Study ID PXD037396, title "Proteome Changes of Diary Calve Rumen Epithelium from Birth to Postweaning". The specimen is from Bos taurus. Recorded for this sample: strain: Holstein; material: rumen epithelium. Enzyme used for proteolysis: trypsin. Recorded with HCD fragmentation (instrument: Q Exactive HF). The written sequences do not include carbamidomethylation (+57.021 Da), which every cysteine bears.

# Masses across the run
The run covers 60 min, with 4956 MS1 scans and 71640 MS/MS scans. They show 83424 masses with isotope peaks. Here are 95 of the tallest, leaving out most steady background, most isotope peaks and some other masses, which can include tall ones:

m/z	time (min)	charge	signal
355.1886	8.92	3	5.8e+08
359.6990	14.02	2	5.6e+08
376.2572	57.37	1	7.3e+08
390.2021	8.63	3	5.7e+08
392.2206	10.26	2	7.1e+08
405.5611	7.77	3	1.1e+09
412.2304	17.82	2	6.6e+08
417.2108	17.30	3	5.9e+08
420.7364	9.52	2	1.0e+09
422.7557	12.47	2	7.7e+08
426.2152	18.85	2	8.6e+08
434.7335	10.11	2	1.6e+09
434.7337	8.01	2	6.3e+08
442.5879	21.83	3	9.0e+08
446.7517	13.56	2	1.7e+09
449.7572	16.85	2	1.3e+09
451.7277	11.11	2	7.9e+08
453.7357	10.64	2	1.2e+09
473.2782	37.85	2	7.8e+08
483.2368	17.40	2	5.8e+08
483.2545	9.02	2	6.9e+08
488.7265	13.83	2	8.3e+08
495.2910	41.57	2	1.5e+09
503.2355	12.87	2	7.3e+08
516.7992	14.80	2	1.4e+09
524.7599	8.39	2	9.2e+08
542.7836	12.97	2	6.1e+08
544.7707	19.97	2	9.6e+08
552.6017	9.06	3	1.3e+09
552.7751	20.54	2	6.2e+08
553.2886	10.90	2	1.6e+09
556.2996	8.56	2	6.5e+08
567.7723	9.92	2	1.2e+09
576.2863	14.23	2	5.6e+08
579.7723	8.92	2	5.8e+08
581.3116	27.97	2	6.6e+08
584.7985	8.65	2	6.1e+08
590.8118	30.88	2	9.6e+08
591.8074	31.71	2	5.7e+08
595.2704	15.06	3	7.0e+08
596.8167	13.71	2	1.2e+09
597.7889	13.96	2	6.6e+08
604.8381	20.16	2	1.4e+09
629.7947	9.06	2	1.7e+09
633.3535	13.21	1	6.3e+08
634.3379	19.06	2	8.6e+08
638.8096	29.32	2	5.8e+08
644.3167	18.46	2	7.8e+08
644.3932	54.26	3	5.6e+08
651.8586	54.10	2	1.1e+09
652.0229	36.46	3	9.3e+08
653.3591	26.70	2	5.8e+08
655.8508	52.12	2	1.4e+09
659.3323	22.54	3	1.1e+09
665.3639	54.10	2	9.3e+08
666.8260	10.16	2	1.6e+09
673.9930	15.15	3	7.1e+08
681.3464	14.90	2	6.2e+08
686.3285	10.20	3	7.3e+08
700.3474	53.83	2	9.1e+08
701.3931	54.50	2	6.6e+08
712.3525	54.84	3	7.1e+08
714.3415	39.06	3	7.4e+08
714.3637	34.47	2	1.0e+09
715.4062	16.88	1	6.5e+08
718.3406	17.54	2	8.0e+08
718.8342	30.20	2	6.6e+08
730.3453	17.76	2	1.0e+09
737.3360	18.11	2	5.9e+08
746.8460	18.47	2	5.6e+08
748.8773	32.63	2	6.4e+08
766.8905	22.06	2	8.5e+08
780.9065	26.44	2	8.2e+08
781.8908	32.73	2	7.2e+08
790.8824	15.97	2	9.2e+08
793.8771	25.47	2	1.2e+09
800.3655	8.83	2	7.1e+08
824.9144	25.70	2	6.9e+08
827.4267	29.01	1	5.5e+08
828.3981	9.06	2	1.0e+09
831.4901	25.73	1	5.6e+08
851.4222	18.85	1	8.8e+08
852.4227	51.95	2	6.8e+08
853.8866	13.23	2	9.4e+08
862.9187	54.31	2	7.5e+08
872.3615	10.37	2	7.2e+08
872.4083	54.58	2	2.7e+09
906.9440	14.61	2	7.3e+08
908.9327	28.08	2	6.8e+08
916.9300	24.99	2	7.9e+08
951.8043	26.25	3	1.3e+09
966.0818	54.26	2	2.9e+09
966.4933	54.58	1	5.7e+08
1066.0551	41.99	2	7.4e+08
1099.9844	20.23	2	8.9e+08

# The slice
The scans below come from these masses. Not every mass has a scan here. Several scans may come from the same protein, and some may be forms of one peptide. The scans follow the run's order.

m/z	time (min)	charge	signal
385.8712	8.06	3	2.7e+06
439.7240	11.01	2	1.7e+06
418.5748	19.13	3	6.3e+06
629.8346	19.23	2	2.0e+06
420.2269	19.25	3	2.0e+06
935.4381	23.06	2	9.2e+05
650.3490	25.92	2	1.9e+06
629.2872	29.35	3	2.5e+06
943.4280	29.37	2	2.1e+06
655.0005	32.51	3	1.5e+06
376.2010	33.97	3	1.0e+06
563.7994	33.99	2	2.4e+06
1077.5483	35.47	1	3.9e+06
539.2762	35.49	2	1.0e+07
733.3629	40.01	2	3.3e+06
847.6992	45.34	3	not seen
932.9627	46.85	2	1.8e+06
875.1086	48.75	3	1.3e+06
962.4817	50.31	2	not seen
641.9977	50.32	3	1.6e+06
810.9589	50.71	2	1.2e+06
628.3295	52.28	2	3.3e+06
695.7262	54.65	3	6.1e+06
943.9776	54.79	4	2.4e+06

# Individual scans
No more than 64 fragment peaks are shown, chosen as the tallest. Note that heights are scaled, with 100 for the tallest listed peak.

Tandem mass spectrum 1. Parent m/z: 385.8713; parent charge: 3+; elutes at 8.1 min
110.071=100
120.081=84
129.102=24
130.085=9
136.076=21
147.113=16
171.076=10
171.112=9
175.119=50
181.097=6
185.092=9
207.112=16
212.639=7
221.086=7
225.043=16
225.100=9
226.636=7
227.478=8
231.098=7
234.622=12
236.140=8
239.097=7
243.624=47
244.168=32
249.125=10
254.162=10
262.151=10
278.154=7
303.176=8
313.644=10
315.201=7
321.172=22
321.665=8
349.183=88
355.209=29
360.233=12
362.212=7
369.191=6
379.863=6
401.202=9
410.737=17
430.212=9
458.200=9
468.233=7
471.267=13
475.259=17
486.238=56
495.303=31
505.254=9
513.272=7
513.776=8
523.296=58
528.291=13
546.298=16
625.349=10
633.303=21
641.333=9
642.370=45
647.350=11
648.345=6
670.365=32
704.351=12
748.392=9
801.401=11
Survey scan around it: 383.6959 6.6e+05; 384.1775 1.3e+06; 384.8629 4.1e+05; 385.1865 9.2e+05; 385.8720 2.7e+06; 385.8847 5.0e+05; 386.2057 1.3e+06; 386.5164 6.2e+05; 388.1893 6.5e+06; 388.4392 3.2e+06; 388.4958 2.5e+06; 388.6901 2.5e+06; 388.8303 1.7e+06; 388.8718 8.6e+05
Annotated peaks: y1 +R (175.119), y2 +S (262.151), y3 +S (349.183), y4 +H (486.238), y4(2+) (243.624), y5 +F (633.303), y6 +A (704.351), y7 +P (801.401), y7(2+) (401.202), b2 +RP (254.162), b3 +T (355.209), b4(2+) +P (226.636), b5 +A (523.296), b6 +F (670.365), y4-H2O (468.233), y4-H2O(2+) (234.622), a5 (495.303), a6 (642.370), precursor-H2O(3+) (379.863), internal-HS (225.100), Imm-H (110.071), Imm-F (120.081)
Call: RPTPAFHSSR, probability 0.99

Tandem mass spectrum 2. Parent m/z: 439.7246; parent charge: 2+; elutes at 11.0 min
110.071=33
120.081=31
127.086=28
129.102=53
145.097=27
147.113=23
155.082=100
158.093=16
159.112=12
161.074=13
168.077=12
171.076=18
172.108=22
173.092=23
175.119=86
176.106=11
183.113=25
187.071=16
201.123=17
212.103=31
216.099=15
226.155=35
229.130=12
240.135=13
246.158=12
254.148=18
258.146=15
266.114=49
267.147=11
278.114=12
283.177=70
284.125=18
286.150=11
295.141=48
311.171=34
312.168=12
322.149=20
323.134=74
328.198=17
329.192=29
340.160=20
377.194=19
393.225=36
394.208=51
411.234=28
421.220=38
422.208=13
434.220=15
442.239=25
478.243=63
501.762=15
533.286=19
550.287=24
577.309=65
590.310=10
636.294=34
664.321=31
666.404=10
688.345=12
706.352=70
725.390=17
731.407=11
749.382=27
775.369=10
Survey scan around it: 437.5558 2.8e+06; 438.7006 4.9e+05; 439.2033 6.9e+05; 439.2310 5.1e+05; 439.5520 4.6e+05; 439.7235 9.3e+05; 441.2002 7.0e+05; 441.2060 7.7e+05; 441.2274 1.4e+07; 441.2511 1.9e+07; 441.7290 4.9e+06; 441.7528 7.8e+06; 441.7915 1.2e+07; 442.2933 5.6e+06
Annotated peaks: y1 +R (175.119), y2 +A (246.158), y3 +M (377.194), y4 +T (478.243), y5 +V (577.309), y6 +E (706.352), b2 +AT (173.092), y1-NH3 (158.093), y2-NH3 (229.130), y6-H2O (688.345), b2-H2O (155.082), b3-H2O (284.125), a2 (145.097)
Call: ATEVTMAR, probability 0.99

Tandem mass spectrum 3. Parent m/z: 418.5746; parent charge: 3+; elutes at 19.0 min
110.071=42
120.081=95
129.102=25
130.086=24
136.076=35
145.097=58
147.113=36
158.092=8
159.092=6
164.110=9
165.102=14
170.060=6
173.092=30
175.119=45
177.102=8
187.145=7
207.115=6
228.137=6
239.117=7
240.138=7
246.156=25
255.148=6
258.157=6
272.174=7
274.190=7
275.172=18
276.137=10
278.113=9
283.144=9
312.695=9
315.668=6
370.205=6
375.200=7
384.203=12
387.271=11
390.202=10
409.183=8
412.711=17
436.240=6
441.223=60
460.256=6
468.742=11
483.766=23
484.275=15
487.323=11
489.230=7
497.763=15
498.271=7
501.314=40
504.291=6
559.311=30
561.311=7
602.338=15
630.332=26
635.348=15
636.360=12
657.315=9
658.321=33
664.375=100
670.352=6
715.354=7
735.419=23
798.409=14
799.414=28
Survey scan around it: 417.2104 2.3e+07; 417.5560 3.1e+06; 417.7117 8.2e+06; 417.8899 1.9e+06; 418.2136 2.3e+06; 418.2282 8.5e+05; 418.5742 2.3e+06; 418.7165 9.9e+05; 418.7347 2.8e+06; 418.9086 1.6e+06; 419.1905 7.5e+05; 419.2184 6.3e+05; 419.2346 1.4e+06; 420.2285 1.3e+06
Annotated peaks: y1 +K (147.113), y3(2+) +LL (187.145), y5 +GG (487.323), y6(2+) +H (312.695), b2 +RT (258.157), b6 (630.332), b6(2+) (315.668), b7(2+) +H (384.203), b8(2+) +G (412.711), b9(2+) +G (441.223), b10(2+) +L (497.763), y1-H2O (129.102), y1-NH3 (130.086), y8-NH3 (735.419), b4-H2O (484.275), b7-H2O(2+) (375.200), a6 (602.338), internal-FGA (276.137), Imm-H (110.071), Imm-F (120.081)
Call: RTPFGAHGGLLK, probability 0.75

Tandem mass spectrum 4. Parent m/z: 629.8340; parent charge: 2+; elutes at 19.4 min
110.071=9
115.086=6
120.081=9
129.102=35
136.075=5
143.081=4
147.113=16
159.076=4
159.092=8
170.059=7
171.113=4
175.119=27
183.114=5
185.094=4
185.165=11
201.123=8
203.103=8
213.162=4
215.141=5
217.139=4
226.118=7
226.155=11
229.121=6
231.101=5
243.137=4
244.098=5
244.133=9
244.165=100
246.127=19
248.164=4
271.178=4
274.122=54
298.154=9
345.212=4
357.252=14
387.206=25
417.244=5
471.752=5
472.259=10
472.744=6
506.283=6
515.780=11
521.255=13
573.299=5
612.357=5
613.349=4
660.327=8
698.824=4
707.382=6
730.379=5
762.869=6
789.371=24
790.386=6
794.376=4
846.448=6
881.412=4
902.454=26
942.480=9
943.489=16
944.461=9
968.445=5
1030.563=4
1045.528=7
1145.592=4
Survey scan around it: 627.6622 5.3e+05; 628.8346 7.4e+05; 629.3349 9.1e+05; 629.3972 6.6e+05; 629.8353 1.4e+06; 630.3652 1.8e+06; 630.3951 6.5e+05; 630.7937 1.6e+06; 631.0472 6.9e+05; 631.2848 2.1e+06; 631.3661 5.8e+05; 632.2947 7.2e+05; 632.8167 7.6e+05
Annotated peaks: y1 +R (175.119), y3 +IE (417.244), y5 +QD (660.327), y6 +E (789.371), y7 +L (902.454), y8 +K (1030.563), y8(2+) (515.780), y9 +D (1145.592), y9(2+) (573.299), b2 +ID (229.121), a2 (201.123)
Call: IDKLEQDIER, probability 0.99

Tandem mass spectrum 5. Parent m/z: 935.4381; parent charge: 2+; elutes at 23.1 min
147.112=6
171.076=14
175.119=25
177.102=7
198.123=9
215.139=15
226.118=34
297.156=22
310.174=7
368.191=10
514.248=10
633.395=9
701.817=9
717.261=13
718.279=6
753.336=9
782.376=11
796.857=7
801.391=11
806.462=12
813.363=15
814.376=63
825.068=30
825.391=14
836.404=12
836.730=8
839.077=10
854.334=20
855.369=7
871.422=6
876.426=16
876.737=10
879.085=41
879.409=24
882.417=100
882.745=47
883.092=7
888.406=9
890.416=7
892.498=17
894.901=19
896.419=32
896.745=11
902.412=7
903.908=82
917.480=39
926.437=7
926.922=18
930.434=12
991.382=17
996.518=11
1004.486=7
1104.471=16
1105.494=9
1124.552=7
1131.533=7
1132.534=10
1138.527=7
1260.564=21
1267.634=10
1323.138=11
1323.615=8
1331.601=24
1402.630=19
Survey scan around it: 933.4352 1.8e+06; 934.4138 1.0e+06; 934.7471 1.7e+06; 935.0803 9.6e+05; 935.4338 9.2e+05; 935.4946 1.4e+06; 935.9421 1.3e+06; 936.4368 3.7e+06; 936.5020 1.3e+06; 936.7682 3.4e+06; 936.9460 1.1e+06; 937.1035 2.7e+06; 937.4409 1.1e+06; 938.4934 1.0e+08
Annotated peaks: y1 +K (147.112), y2 +Y (310.174), y5 +CCS (717.261), y6 +H (854.334), y7 +H (991.382), y8 +L (1104.471), y10 +GV (1260.564), y11 +A (1331.601), y12 +A (1402.630), y12(2+) (701.817), y14(2+) +PQ (814.376), a2 (215.139), precursor-H2O(2+) (926.437), precursor-NH3(2+) (926.922), internal-PQA (297.156), internal-PQAA (368.191)
Call: ELPQAAGVLHHCCSYK, probability 0.99

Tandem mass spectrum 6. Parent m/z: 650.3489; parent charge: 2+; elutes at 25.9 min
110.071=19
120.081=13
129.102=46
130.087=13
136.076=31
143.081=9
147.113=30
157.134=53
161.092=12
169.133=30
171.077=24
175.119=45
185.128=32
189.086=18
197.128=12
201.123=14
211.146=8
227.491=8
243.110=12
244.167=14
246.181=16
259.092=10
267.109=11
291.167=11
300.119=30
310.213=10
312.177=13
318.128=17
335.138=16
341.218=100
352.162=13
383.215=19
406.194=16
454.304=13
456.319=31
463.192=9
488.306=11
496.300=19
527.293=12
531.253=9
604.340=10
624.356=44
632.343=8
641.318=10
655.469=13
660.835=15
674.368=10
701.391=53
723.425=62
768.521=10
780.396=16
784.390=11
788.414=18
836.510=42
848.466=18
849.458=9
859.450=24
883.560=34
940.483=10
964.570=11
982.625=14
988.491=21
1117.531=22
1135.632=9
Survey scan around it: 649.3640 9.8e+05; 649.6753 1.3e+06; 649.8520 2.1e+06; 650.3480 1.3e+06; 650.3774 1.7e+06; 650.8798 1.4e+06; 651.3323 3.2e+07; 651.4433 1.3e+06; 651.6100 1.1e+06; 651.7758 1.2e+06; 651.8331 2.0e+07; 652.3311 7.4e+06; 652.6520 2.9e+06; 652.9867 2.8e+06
Annotated peaks: y1 +R (175.119), y2 +H (312.177), y3 +A (383.215), y4 +L (496.300), y5 +Q (624.356), y6 +V (723.425), y7 +L (836.510), y8 +Q (964.570), y10 +GN (1135.632), b3 +YGN (335.138), b4 +Q (463.192), internal-QLV (341.218), internal-LVQL (454.304), Imm-H (110.071), Imm-Y (136.076)
Call: YGNQLVQLAHR selected as M+1, probability 0.99

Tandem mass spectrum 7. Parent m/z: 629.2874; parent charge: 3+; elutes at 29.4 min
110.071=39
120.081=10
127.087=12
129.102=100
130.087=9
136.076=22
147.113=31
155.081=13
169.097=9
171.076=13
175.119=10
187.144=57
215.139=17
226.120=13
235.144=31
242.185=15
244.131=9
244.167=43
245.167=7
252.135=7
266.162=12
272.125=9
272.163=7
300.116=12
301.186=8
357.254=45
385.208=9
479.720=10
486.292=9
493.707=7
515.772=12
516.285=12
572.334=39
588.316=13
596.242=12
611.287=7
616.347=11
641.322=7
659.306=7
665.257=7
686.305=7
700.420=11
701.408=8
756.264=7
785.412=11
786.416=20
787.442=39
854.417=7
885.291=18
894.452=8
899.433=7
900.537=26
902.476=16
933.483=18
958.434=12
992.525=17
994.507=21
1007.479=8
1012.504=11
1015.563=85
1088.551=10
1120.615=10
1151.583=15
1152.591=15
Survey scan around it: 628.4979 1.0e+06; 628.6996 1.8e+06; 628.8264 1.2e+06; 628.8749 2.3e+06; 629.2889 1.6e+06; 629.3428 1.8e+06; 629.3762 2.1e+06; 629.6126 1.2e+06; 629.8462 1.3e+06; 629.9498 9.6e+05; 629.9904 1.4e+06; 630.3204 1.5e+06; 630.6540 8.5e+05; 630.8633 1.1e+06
Annotated peaks: y1 +K (147.113), y2 +P (244.167), y3 +L (357.254), y5 +AC (588.316), y6 +L (701.408), y8 +NS (902.476), b6 (596.242), b7 +C (756.264), y1-H2O (129.102), y1-NH3 (130.087), Imm-H (110.071)
Call: HQDAGSCEVNSLACLPK, probability 0.99

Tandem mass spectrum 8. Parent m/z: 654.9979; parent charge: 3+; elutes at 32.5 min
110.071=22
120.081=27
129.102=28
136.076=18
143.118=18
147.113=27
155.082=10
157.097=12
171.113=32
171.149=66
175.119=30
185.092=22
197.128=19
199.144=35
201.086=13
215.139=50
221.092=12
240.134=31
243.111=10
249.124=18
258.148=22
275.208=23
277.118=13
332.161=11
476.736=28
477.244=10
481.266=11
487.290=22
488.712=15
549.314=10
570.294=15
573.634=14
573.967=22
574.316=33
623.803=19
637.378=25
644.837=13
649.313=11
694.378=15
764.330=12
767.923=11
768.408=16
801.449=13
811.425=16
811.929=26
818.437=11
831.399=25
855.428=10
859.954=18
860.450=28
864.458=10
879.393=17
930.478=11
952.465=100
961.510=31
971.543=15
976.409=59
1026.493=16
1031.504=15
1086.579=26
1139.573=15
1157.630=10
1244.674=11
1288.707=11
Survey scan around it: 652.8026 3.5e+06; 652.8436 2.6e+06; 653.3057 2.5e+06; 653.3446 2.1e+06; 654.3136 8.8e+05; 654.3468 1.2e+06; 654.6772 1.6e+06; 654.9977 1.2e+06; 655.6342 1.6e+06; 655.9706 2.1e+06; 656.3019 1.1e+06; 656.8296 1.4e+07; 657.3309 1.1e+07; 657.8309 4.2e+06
Annotated peaks: no ion series assigned
Call: unknown

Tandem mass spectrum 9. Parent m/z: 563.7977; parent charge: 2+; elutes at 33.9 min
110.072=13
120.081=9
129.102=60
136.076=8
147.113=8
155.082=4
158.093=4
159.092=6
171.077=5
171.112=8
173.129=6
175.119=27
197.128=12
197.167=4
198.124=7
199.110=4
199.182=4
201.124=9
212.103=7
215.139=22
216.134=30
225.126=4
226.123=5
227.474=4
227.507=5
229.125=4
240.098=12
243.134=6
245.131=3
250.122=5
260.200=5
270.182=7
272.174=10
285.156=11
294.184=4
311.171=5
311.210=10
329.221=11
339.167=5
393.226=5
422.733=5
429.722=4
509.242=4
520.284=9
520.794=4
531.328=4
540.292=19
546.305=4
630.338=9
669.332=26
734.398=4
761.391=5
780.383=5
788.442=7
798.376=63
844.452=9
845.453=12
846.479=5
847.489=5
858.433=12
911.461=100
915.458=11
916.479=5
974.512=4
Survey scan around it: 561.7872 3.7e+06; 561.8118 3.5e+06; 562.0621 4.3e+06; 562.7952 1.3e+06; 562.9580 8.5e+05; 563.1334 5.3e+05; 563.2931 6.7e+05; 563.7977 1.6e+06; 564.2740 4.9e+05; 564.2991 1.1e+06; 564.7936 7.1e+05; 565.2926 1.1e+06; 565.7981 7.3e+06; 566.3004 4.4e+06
Annotated peaks: y1 +R (175.119), y3 +FA (393.226), y4 +F (540.292), y5 +E (669.332), y6 +E (798.376), y7 +L (911.461), y8(2+) +K (520.284), b2 +SK (216.134), b3 +L (329.221), y1-NH3 (158.093), b2-H2O (198.124), b2-NH3 (199.110), b3-H2O (311.210), internal-LE-CO (215.139), internal-LE (243.134), Imm-F (120.081)
Call: SKLEEFFAR, probability 0.99

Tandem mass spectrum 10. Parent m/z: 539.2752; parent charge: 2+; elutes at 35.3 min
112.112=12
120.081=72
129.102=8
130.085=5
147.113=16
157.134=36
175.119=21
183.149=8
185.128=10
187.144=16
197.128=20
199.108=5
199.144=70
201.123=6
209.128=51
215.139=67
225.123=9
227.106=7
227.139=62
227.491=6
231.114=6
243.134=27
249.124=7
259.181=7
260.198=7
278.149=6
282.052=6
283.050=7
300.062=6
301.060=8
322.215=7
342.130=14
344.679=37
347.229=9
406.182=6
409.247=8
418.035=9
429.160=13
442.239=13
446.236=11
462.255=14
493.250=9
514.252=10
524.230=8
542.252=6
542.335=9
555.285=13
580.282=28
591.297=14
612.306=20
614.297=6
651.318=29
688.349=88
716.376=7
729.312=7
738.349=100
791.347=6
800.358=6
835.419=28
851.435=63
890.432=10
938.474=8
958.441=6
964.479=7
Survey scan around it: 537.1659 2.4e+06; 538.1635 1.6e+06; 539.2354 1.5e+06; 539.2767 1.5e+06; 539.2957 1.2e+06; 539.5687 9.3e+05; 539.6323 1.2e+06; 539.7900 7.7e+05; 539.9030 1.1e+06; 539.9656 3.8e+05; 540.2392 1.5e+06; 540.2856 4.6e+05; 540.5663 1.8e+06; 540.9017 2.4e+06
Annotated peaks: y1 +K (147.113), y2 +L (260.198), y3 +S (347.229), y4 +D (462.255), y5 +E (591.297), y6 +P (688.349), y6(2+) (344.679), y7 +F (835.419), b2 +EL (243.134), y1-H2O (129.102), y1-NH3 (130.085), b2-H2O (225.123), a2 (215.139), internal-PED (342.130), internal-PEDS (429.160), Imm-F (120.081)
Call: ELFPEDSLK, probability 0.99

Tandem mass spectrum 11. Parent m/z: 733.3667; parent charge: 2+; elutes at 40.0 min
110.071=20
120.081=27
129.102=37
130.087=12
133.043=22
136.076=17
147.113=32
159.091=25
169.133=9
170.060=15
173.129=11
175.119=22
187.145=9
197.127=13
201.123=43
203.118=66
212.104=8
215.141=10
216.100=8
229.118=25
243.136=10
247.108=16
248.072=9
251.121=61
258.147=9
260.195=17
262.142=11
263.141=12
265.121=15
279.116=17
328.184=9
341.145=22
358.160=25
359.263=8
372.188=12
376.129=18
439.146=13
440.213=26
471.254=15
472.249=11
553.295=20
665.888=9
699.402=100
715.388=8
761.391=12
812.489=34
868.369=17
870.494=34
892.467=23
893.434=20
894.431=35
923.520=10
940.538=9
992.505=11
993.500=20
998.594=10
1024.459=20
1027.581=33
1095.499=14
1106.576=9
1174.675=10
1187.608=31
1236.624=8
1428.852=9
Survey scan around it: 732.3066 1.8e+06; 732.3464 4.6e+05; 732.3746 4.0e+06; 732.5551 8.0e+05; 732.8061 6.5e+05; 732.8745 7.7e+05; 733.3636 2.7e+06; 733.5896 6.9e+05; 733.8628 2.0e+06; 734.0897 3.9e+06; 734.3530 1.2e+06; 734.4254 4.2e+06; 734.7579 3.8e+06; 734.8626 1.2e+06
Annotated peaks: y1 +K (147.113), y2 +L (260.195), y3 +V (359.263), y6 +PNE (699.402), y7 +L (812.489), y8 +Q (940.538), y9 +S (1027.581), y10 +C (1187.608), b2 +FM (279.116), b3 +C (439.146), y1-H2O (129.102), y1-NH3 (130.087), y8-NH3 (923.520), a2 (251.121), internal-PNE (341.145), internal-CSQ (376.129), internal-PNEV (440.213), internal-PNEVL (553.295), Imm-F (120.081), Imm-C(cam) (133.043)
Call: FMCSQLPNEVLK, probability 0.99

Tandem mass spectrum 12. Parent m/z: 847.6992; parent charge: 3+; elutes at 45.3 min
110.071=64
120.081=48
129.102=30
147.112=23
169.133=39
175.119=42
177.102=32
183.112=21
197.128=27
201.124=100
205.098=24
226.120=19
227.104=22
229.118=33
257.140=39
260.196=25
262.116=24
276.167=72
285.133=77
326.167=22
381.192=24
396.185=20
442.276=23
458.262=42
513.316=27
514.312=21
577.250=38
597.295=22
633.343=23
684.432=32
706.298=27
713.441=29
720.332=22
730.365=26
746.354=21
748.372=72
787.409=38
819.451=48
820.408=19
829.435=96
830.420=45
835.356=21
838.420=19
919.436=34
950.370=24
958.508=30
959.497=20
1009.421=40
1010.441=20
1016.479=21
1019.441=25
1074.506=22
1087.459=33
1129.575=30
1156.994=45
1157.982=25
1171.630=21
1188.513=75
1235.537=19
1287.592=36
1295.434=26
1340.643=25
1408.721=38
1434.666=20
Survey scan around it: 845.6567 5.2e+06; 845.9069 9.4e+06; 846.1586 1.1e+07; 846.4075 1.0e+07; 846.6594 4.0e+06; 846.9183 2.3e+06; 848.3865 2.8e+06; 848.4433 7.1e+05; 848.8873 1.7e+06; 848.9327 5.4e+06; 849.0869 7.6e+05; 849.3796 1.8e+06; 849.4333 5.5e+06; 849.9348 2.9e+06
Annotated peaks: y1 +R (175.119), y2 +T (276.167), y5 +ADD (577.250), y6 +E (706.298), y8 +DE (950.370), y11 +DDD (1295.434), y19(2+) (1156.994), b2 +EV (229.118), b6-NH3(2+) (396.185), b8-H2O (1016.479), b9-H2O (1129.575), a2 (201.124), Imm-F (120.081)
Call: EVFEFRPELVDDDDEEADDTR, probability 0.90

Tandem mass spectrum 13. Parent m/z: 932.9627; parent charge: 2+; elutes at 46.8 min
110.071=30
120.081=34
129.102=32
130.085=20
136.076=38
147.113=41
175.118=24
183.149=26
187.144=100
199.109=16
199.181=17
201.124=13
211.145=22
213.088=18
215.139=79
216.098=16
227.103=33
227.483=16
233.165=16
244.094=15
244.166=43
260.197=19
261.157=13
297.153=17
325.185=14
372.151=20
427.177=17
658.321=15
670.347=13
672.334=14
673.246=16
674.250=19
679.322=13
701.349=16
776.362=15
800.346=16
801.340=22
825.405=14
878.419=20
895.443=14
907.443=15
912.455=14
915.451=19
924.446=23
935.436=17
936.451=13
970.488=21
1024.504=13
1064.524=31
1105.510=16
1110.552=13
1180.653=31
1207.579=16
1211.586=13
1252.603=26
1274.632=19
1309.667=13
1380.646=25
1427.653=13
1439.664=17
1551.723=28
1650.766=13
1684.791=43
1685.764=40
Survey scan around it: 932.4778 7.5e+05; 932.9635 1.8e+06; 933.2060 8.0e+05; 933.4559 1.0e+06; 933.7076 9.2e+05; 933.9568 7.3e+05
Annotated peaks: no ion series assigned
Call: no confident match

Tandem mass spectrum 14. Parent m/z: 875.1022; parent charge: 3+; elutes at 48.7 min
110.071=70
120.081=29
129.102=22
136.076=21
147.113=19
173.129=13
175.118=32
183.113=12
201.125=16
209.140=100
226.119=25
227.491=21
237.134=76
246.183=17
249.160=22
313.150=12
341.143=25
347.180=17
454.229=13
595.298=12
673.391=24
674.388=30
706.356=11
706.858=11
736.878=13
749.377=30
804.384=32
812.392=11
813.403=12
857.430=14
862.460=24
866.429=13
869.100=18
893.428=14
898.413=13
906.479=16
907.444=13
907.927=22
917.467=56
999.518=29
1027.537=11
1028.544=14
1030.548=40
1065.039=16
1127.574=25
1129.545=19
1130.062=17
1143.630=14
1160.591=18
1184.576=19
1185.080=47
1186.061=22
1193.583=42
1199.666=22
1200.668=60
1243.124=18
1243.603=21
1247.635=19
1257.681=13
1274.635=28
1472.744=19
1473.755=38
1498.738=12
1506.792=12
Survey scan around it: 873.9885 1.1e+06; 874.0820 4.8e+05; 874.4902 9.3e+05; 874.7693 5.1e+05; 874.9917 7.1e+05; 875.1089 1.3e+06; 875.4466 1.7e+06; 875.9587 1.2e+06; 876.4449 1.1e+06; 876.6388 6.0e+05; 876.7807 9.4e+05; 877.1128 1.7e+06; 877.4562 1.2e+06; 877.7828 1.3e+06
Annotated peaks: y1 +R (175.118), y7 (749.377), y8 +L (862.460), y9 +H (999.518), y10 +Q (1127.574), y11 +F (1274.635), y12(2+) +H (706.356), y13 +S (1498.738), y16(2+) +SIL (906.479), y19(2+) +TTD (1065.039), y20(2+) +E (1129.545), y21(2+) +Q (1193.583), y22(2+) +V (1243.124), b2 +HV (237.134), b14(2+) (812.392), y21-H2O(2+) (1184.576), y21-NH3(2+) (1185.080), b3-H2O (347.180), a2 (209.140), precursor-NH3(3+) (869.100), internal-SI-CO (173.129), internal-SI-H2O (183.113), internal-SI (201.125), Imm-H (110.071), Imm-F (120.081), y12(2+) isotope (706.858)
Call: HVQETTDSILSHFQHLSSSLAER selected as M+1, probability 0.99

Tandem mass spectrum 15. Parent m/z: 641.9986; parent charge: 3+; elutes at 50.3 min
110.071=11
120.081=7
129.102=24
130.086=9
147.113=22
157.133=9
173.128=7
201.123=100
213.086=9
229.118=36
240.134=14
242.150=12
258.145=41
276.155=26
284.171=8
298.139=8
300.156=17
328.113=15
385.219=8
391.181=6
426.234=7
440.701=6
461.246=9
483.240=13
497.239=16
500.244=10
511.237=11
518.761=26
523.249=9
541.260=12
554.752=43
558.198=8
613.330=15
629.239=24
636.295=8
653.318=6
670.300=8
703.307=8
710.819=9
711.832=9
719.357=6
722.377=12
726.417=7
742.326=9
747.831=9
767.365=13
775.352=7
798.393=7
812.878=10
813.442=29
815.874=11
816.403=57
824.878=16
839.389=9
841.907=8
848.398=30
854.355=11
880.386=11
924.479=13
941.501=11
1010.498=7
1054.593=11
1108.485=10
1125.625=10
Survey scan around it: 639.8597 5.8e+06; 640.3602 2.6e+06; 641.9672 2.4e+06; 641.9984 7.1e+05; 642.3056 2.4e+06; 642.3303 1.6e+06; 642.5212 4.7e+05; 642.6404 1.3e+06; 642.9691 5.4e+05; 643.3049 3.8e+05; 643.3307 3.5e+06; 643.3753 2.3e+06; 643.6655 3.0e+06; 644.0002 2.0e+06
Annotated peaks: y1 +K (147.113), y2 +H (284.171), y3 +T (385.219), y4 +D (500.244), y5 +I (613.330), y6 +L (726.417), y7 +S (813.442), y8 +Q (941.501), y9 +L (1054.593), y10 +A (1125.625), y15(2+) (841.907), b3 +GAL (242.150), b7 (670.300), y1-H2O (129.102), y1-NH3 (130.086), y8-NH3 (924.479), Imm-H (110.071)
Call: GALPDDTEALQSLIDTHK, probability 0.90

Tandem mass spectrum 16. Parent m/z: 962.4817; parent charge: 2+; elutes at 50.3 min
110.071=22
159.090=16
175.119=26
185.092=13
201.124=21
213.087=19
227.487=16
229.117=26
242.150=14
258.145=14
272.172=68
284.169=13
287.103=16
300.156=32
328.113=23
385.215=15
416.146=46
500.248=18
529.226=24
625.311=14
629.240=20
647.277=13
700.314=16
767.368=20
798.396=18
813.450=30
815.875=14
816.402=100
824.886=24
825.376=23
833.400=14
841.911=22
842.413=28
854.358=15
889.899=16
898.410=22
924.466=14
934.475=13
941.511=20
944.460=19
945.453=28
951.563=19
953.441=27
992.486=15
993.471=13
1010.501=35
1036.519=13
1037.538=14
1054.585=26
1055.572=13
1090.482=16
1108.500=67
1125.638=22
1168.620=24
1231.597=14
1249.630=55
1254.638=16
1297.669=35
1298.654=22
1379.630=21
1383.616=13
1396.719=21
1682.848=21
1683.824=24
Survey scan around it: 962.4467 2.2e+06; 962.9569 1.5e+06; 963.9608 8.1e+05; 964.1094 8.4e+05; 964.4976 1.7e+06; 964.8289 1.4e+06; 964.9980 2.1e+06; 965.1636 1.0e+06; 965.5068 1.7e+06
Same neutral mass as scan 15, in a different charge state and at about the same time. Recurring here: that scan's y2, y3, y4, y7, y8, y9, y10 and y15(2+).
Annotated peaks: y2 +HK (284.169), y3 +T (385.215), y4 +D (500.248), y7 +SLI (813.450), y8 +Q (941.511), y9 +L (1054.585), y10 +A (1125.638), y15 (1682.848), y15(2+) (841.911), b3 +GAL (242.150), y8-NH3 (924.466), y15-NH3(2+) (833.400), Imm-H (110.071), y15(2+) isotope (842.413)
Call: GALPDDTEALQSLIDTHK, probability 0.90

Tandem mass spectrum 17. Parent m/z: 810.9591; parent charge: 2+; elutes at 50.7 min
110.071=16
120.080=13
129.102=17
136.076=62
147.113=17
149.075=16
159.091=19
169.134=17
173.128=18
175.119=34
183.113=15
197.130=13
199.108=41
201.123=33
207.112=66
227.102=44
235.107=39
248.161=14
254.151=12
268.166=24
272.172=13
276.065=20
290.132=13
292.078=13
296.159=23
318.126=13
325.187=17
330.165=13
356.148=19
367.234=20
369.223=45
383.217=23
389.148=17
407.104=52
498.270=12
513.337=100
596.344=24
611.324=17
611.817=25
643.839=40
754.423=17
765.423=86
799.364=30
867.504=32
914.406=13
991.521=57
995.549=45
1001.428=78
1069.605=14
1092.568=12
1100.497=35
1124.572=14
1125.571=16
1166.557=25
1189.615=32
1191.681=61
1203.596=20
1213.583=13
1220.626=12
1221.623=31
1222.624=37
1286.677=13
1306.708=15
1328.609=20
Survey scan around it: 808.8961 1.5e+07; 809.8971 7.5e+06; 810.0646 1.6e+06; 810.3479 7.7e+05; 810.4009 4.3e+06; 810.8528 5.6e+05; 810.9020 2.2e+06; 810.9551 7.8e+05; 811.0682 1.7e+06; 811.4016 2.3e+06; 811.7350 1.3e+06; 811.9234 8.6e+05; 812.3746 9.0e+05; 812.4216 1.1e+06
Annotated peaks: y1 +R (175.119), y6 (754.423), y7 +L (867.504), y10 +PVQ (1191.681), y10(2+) (596.344), y11 +D (1306.708), b2 +VT (201.123), b2-H2O (183.113), a2 (173.128), Imm-H (110.071)
Call: VTLDPVQLESHLLR selected as M+1, probability 0.99

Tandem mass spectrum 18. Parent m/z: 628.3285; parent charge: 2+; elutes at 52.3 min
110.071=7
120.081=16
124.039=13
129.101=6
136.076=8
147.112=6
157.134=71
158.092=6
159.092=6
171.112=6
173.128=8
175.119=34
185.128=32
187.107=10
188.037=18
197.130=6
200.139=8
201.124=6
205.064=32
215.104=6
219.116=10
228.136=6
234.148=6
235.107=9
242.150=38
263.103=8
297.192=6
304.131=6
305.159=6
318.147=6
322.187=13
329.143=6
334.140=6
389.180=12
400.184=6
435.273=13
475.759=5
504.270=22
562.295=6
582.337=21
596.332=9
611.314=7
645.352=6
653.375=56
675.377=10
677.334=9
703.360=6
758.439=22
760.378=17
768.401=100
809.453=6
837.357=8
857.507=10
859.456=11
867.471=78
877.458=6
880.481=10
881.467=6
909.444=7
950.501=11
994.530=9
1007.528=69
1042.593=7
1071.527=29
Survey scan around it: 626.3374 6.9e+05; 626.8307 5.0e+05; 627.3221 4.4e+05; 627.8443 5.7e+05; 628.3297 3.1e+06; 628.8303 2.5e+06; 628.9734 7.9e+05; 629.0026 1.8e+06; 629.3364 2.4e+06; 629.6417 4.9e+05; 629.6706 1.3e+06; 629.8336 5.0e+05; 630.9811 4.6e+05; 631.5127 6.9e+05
Annotated peaks: y1 +R (175.119), y2 +F (322.187), y3 +I (435.273), y4 +F (582.337), y5 +A (653.375), y6 +D (768.401), y7 +V (867.471), y9 +GM(+15.99) (1071.527), b2 +AL (185.128), b3 +G (242.150), b4 +M(+15.99) (389.180), y1-NH3 (158.092), y2-NH3 (305.159), y8-CH4SO (950.501), y9-CH4SO (1007.528), a2 (157.134), precursor-CH4SO(2+) (596.332), internal-LG (171.112), internal-VD-CO (187.107), internal-GM(+15.99) (205.064), internal-VD (215.104), internal-GM(+15.99)V (304.131), internal-LGM(+15.99) (318.147), internal-DAF (334.140), Imm-F (120.081)
Call: ALGM(+15.99)VDAFIFR, probability 0.99

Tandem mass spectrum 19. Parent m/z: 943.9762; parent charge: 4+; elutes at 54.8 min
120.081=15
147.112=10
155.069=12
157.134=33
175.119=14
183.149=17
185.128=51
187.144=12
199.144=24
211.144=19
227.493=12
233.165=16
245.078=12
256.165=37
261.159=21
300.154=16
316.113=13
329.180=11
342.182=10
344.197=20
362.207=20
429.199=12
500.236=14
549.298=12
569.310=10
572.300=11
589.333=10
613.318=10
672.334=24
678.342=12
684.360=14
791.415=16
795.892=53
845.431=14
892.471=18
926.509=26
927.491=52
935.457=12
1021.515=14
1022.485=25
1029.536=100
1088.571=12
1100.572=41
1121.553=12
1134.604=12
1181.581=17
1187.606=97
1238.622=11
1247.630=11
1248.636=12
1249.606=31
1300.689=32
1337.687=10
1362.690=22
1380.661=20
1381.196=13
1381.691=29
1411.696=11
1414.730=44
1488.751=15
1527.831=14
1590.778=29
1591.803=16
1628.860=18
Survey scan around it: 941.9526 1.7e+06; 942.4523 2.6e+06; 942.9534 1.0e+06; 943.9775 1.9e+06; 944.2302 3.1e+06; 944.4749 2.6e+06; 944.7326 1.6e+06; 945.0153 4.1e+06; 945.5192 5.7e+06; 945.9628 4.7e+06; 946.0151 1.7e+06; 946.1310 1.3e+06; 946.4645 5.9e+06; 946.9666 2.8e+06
Annotated peaks: y1 +R (175.119), y5 (549.298), y6 +E (678.342), y8 +TL (892.471), y9 +E (1021.515), y10 +L (1134.604), y12 +PM (1362.690), y20(2+) (1181.581), y24(2+) (1381.196), b2 +AL (185.128), b3 +A (256.165), b6 +LDE (613.318), b7 +A (684.360), y11-H2O (1247.630), a2 (157.134), internal-ALD (300.154), internal-DEA (316.113), internal-ISQ (329.180), internal-PML (342.182), internal-ALDE (429.199), Imm-F (120.081), y11-H2O isotope (1248.636), y24(2+) isotope (1381.691)
Call: ALALDEAISQSAQITEFHDKIEPMLETLESLSSR, probability 0.90

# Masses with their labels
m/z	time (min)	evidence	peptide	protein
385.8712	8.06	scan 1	RPTPAFHSSR	MACF1
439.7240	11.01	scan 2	ATEVTMAR	MACF1
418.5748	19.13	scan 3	RTPFGAHGGLLK (uncertain)	-
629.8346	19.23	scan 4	IDKLEQDIER	ZC3H15
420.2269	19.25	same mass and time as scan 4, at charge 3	IDKLEQDIER	ZC3H15
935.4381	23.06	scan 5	ELPQAAGVLHHCCSYK	AOC3 (or a close relative)
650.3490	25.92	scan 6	YGNQLVQLAHR selected as M+1	MCM7
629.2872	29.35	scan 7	HQDAGSCEVNSLACLPK	AOC3
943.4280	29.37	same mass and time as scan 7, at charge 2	HQDAGSCEVNSLACLPK	AOC3
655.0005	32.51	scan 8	unknown	-
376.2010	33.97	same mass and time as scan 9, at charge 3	SKLEEFFAR	G6PD
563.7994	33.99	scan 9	SKLEEFFAR	G6PD
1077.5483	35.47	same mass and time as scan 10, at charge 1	ELFPEDSLK	Serpin B4 (F1MN78)
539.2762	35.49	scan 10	ELFPEDSLK	Serpin B4 (F1MN78)
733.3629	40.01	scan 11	FMCSQLPNEVLK	EHD4
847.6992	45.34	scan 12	EVFEFRPELVDDDDEEADDTR	ZC3H15
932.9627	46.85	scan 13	unknown	-
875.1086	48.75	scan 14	HVQETTDSILSHFQHLSSSLAER selected as M+1	MACF1
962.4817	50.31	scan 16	GALPDDTEALQSLIDTHK	MACF1
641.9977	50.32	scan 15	GALPDDTEALQSLIDTHK	MACF1
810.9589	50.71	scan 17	VTLDPVQLESHLLR selected as M+1	MACF1
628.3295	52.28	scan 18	ALGM(+15.99)VDAFIFR	Serpin B4 (F1MN78)
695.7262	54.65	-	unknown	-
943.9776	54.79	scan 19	ALALDEAISQSAQITEFHDKIEPMLETLESLSSR	MACF1

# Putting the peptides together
- Scans 1, 2, 14, 15, 16, 17 and 19: 6 peptides of Microtubule actin crosslinking factor 1 (MACF1, A0AAA9S484). These scans cover residues 4004-4026, 4484-4491, 4859-4872, 5912-5945, 6828-6845 and 7309-7318 of its 7426 residues.
- Scans 4 and 12: 2 peptides of Zinc finger CCCH domain-containing protein 15 (ZC3H15, Q1RMM1). These scans cover residues 267-276 and 293-313 of its 426 residues.
- Scans 5 and 7: 2 peptides of Amine oxidase [copper-containing] 3 (AOC3, Q9TTK6). These scans cover residues 187-202 and 728-744 of its 763 residues. 1 of the peptides could also come from a close relative.
- Scans 10 and 18: 2 peptides of Serpin B4 (F1MN78). These scans cover residues 161-169 and 301-311 of its 391 residues.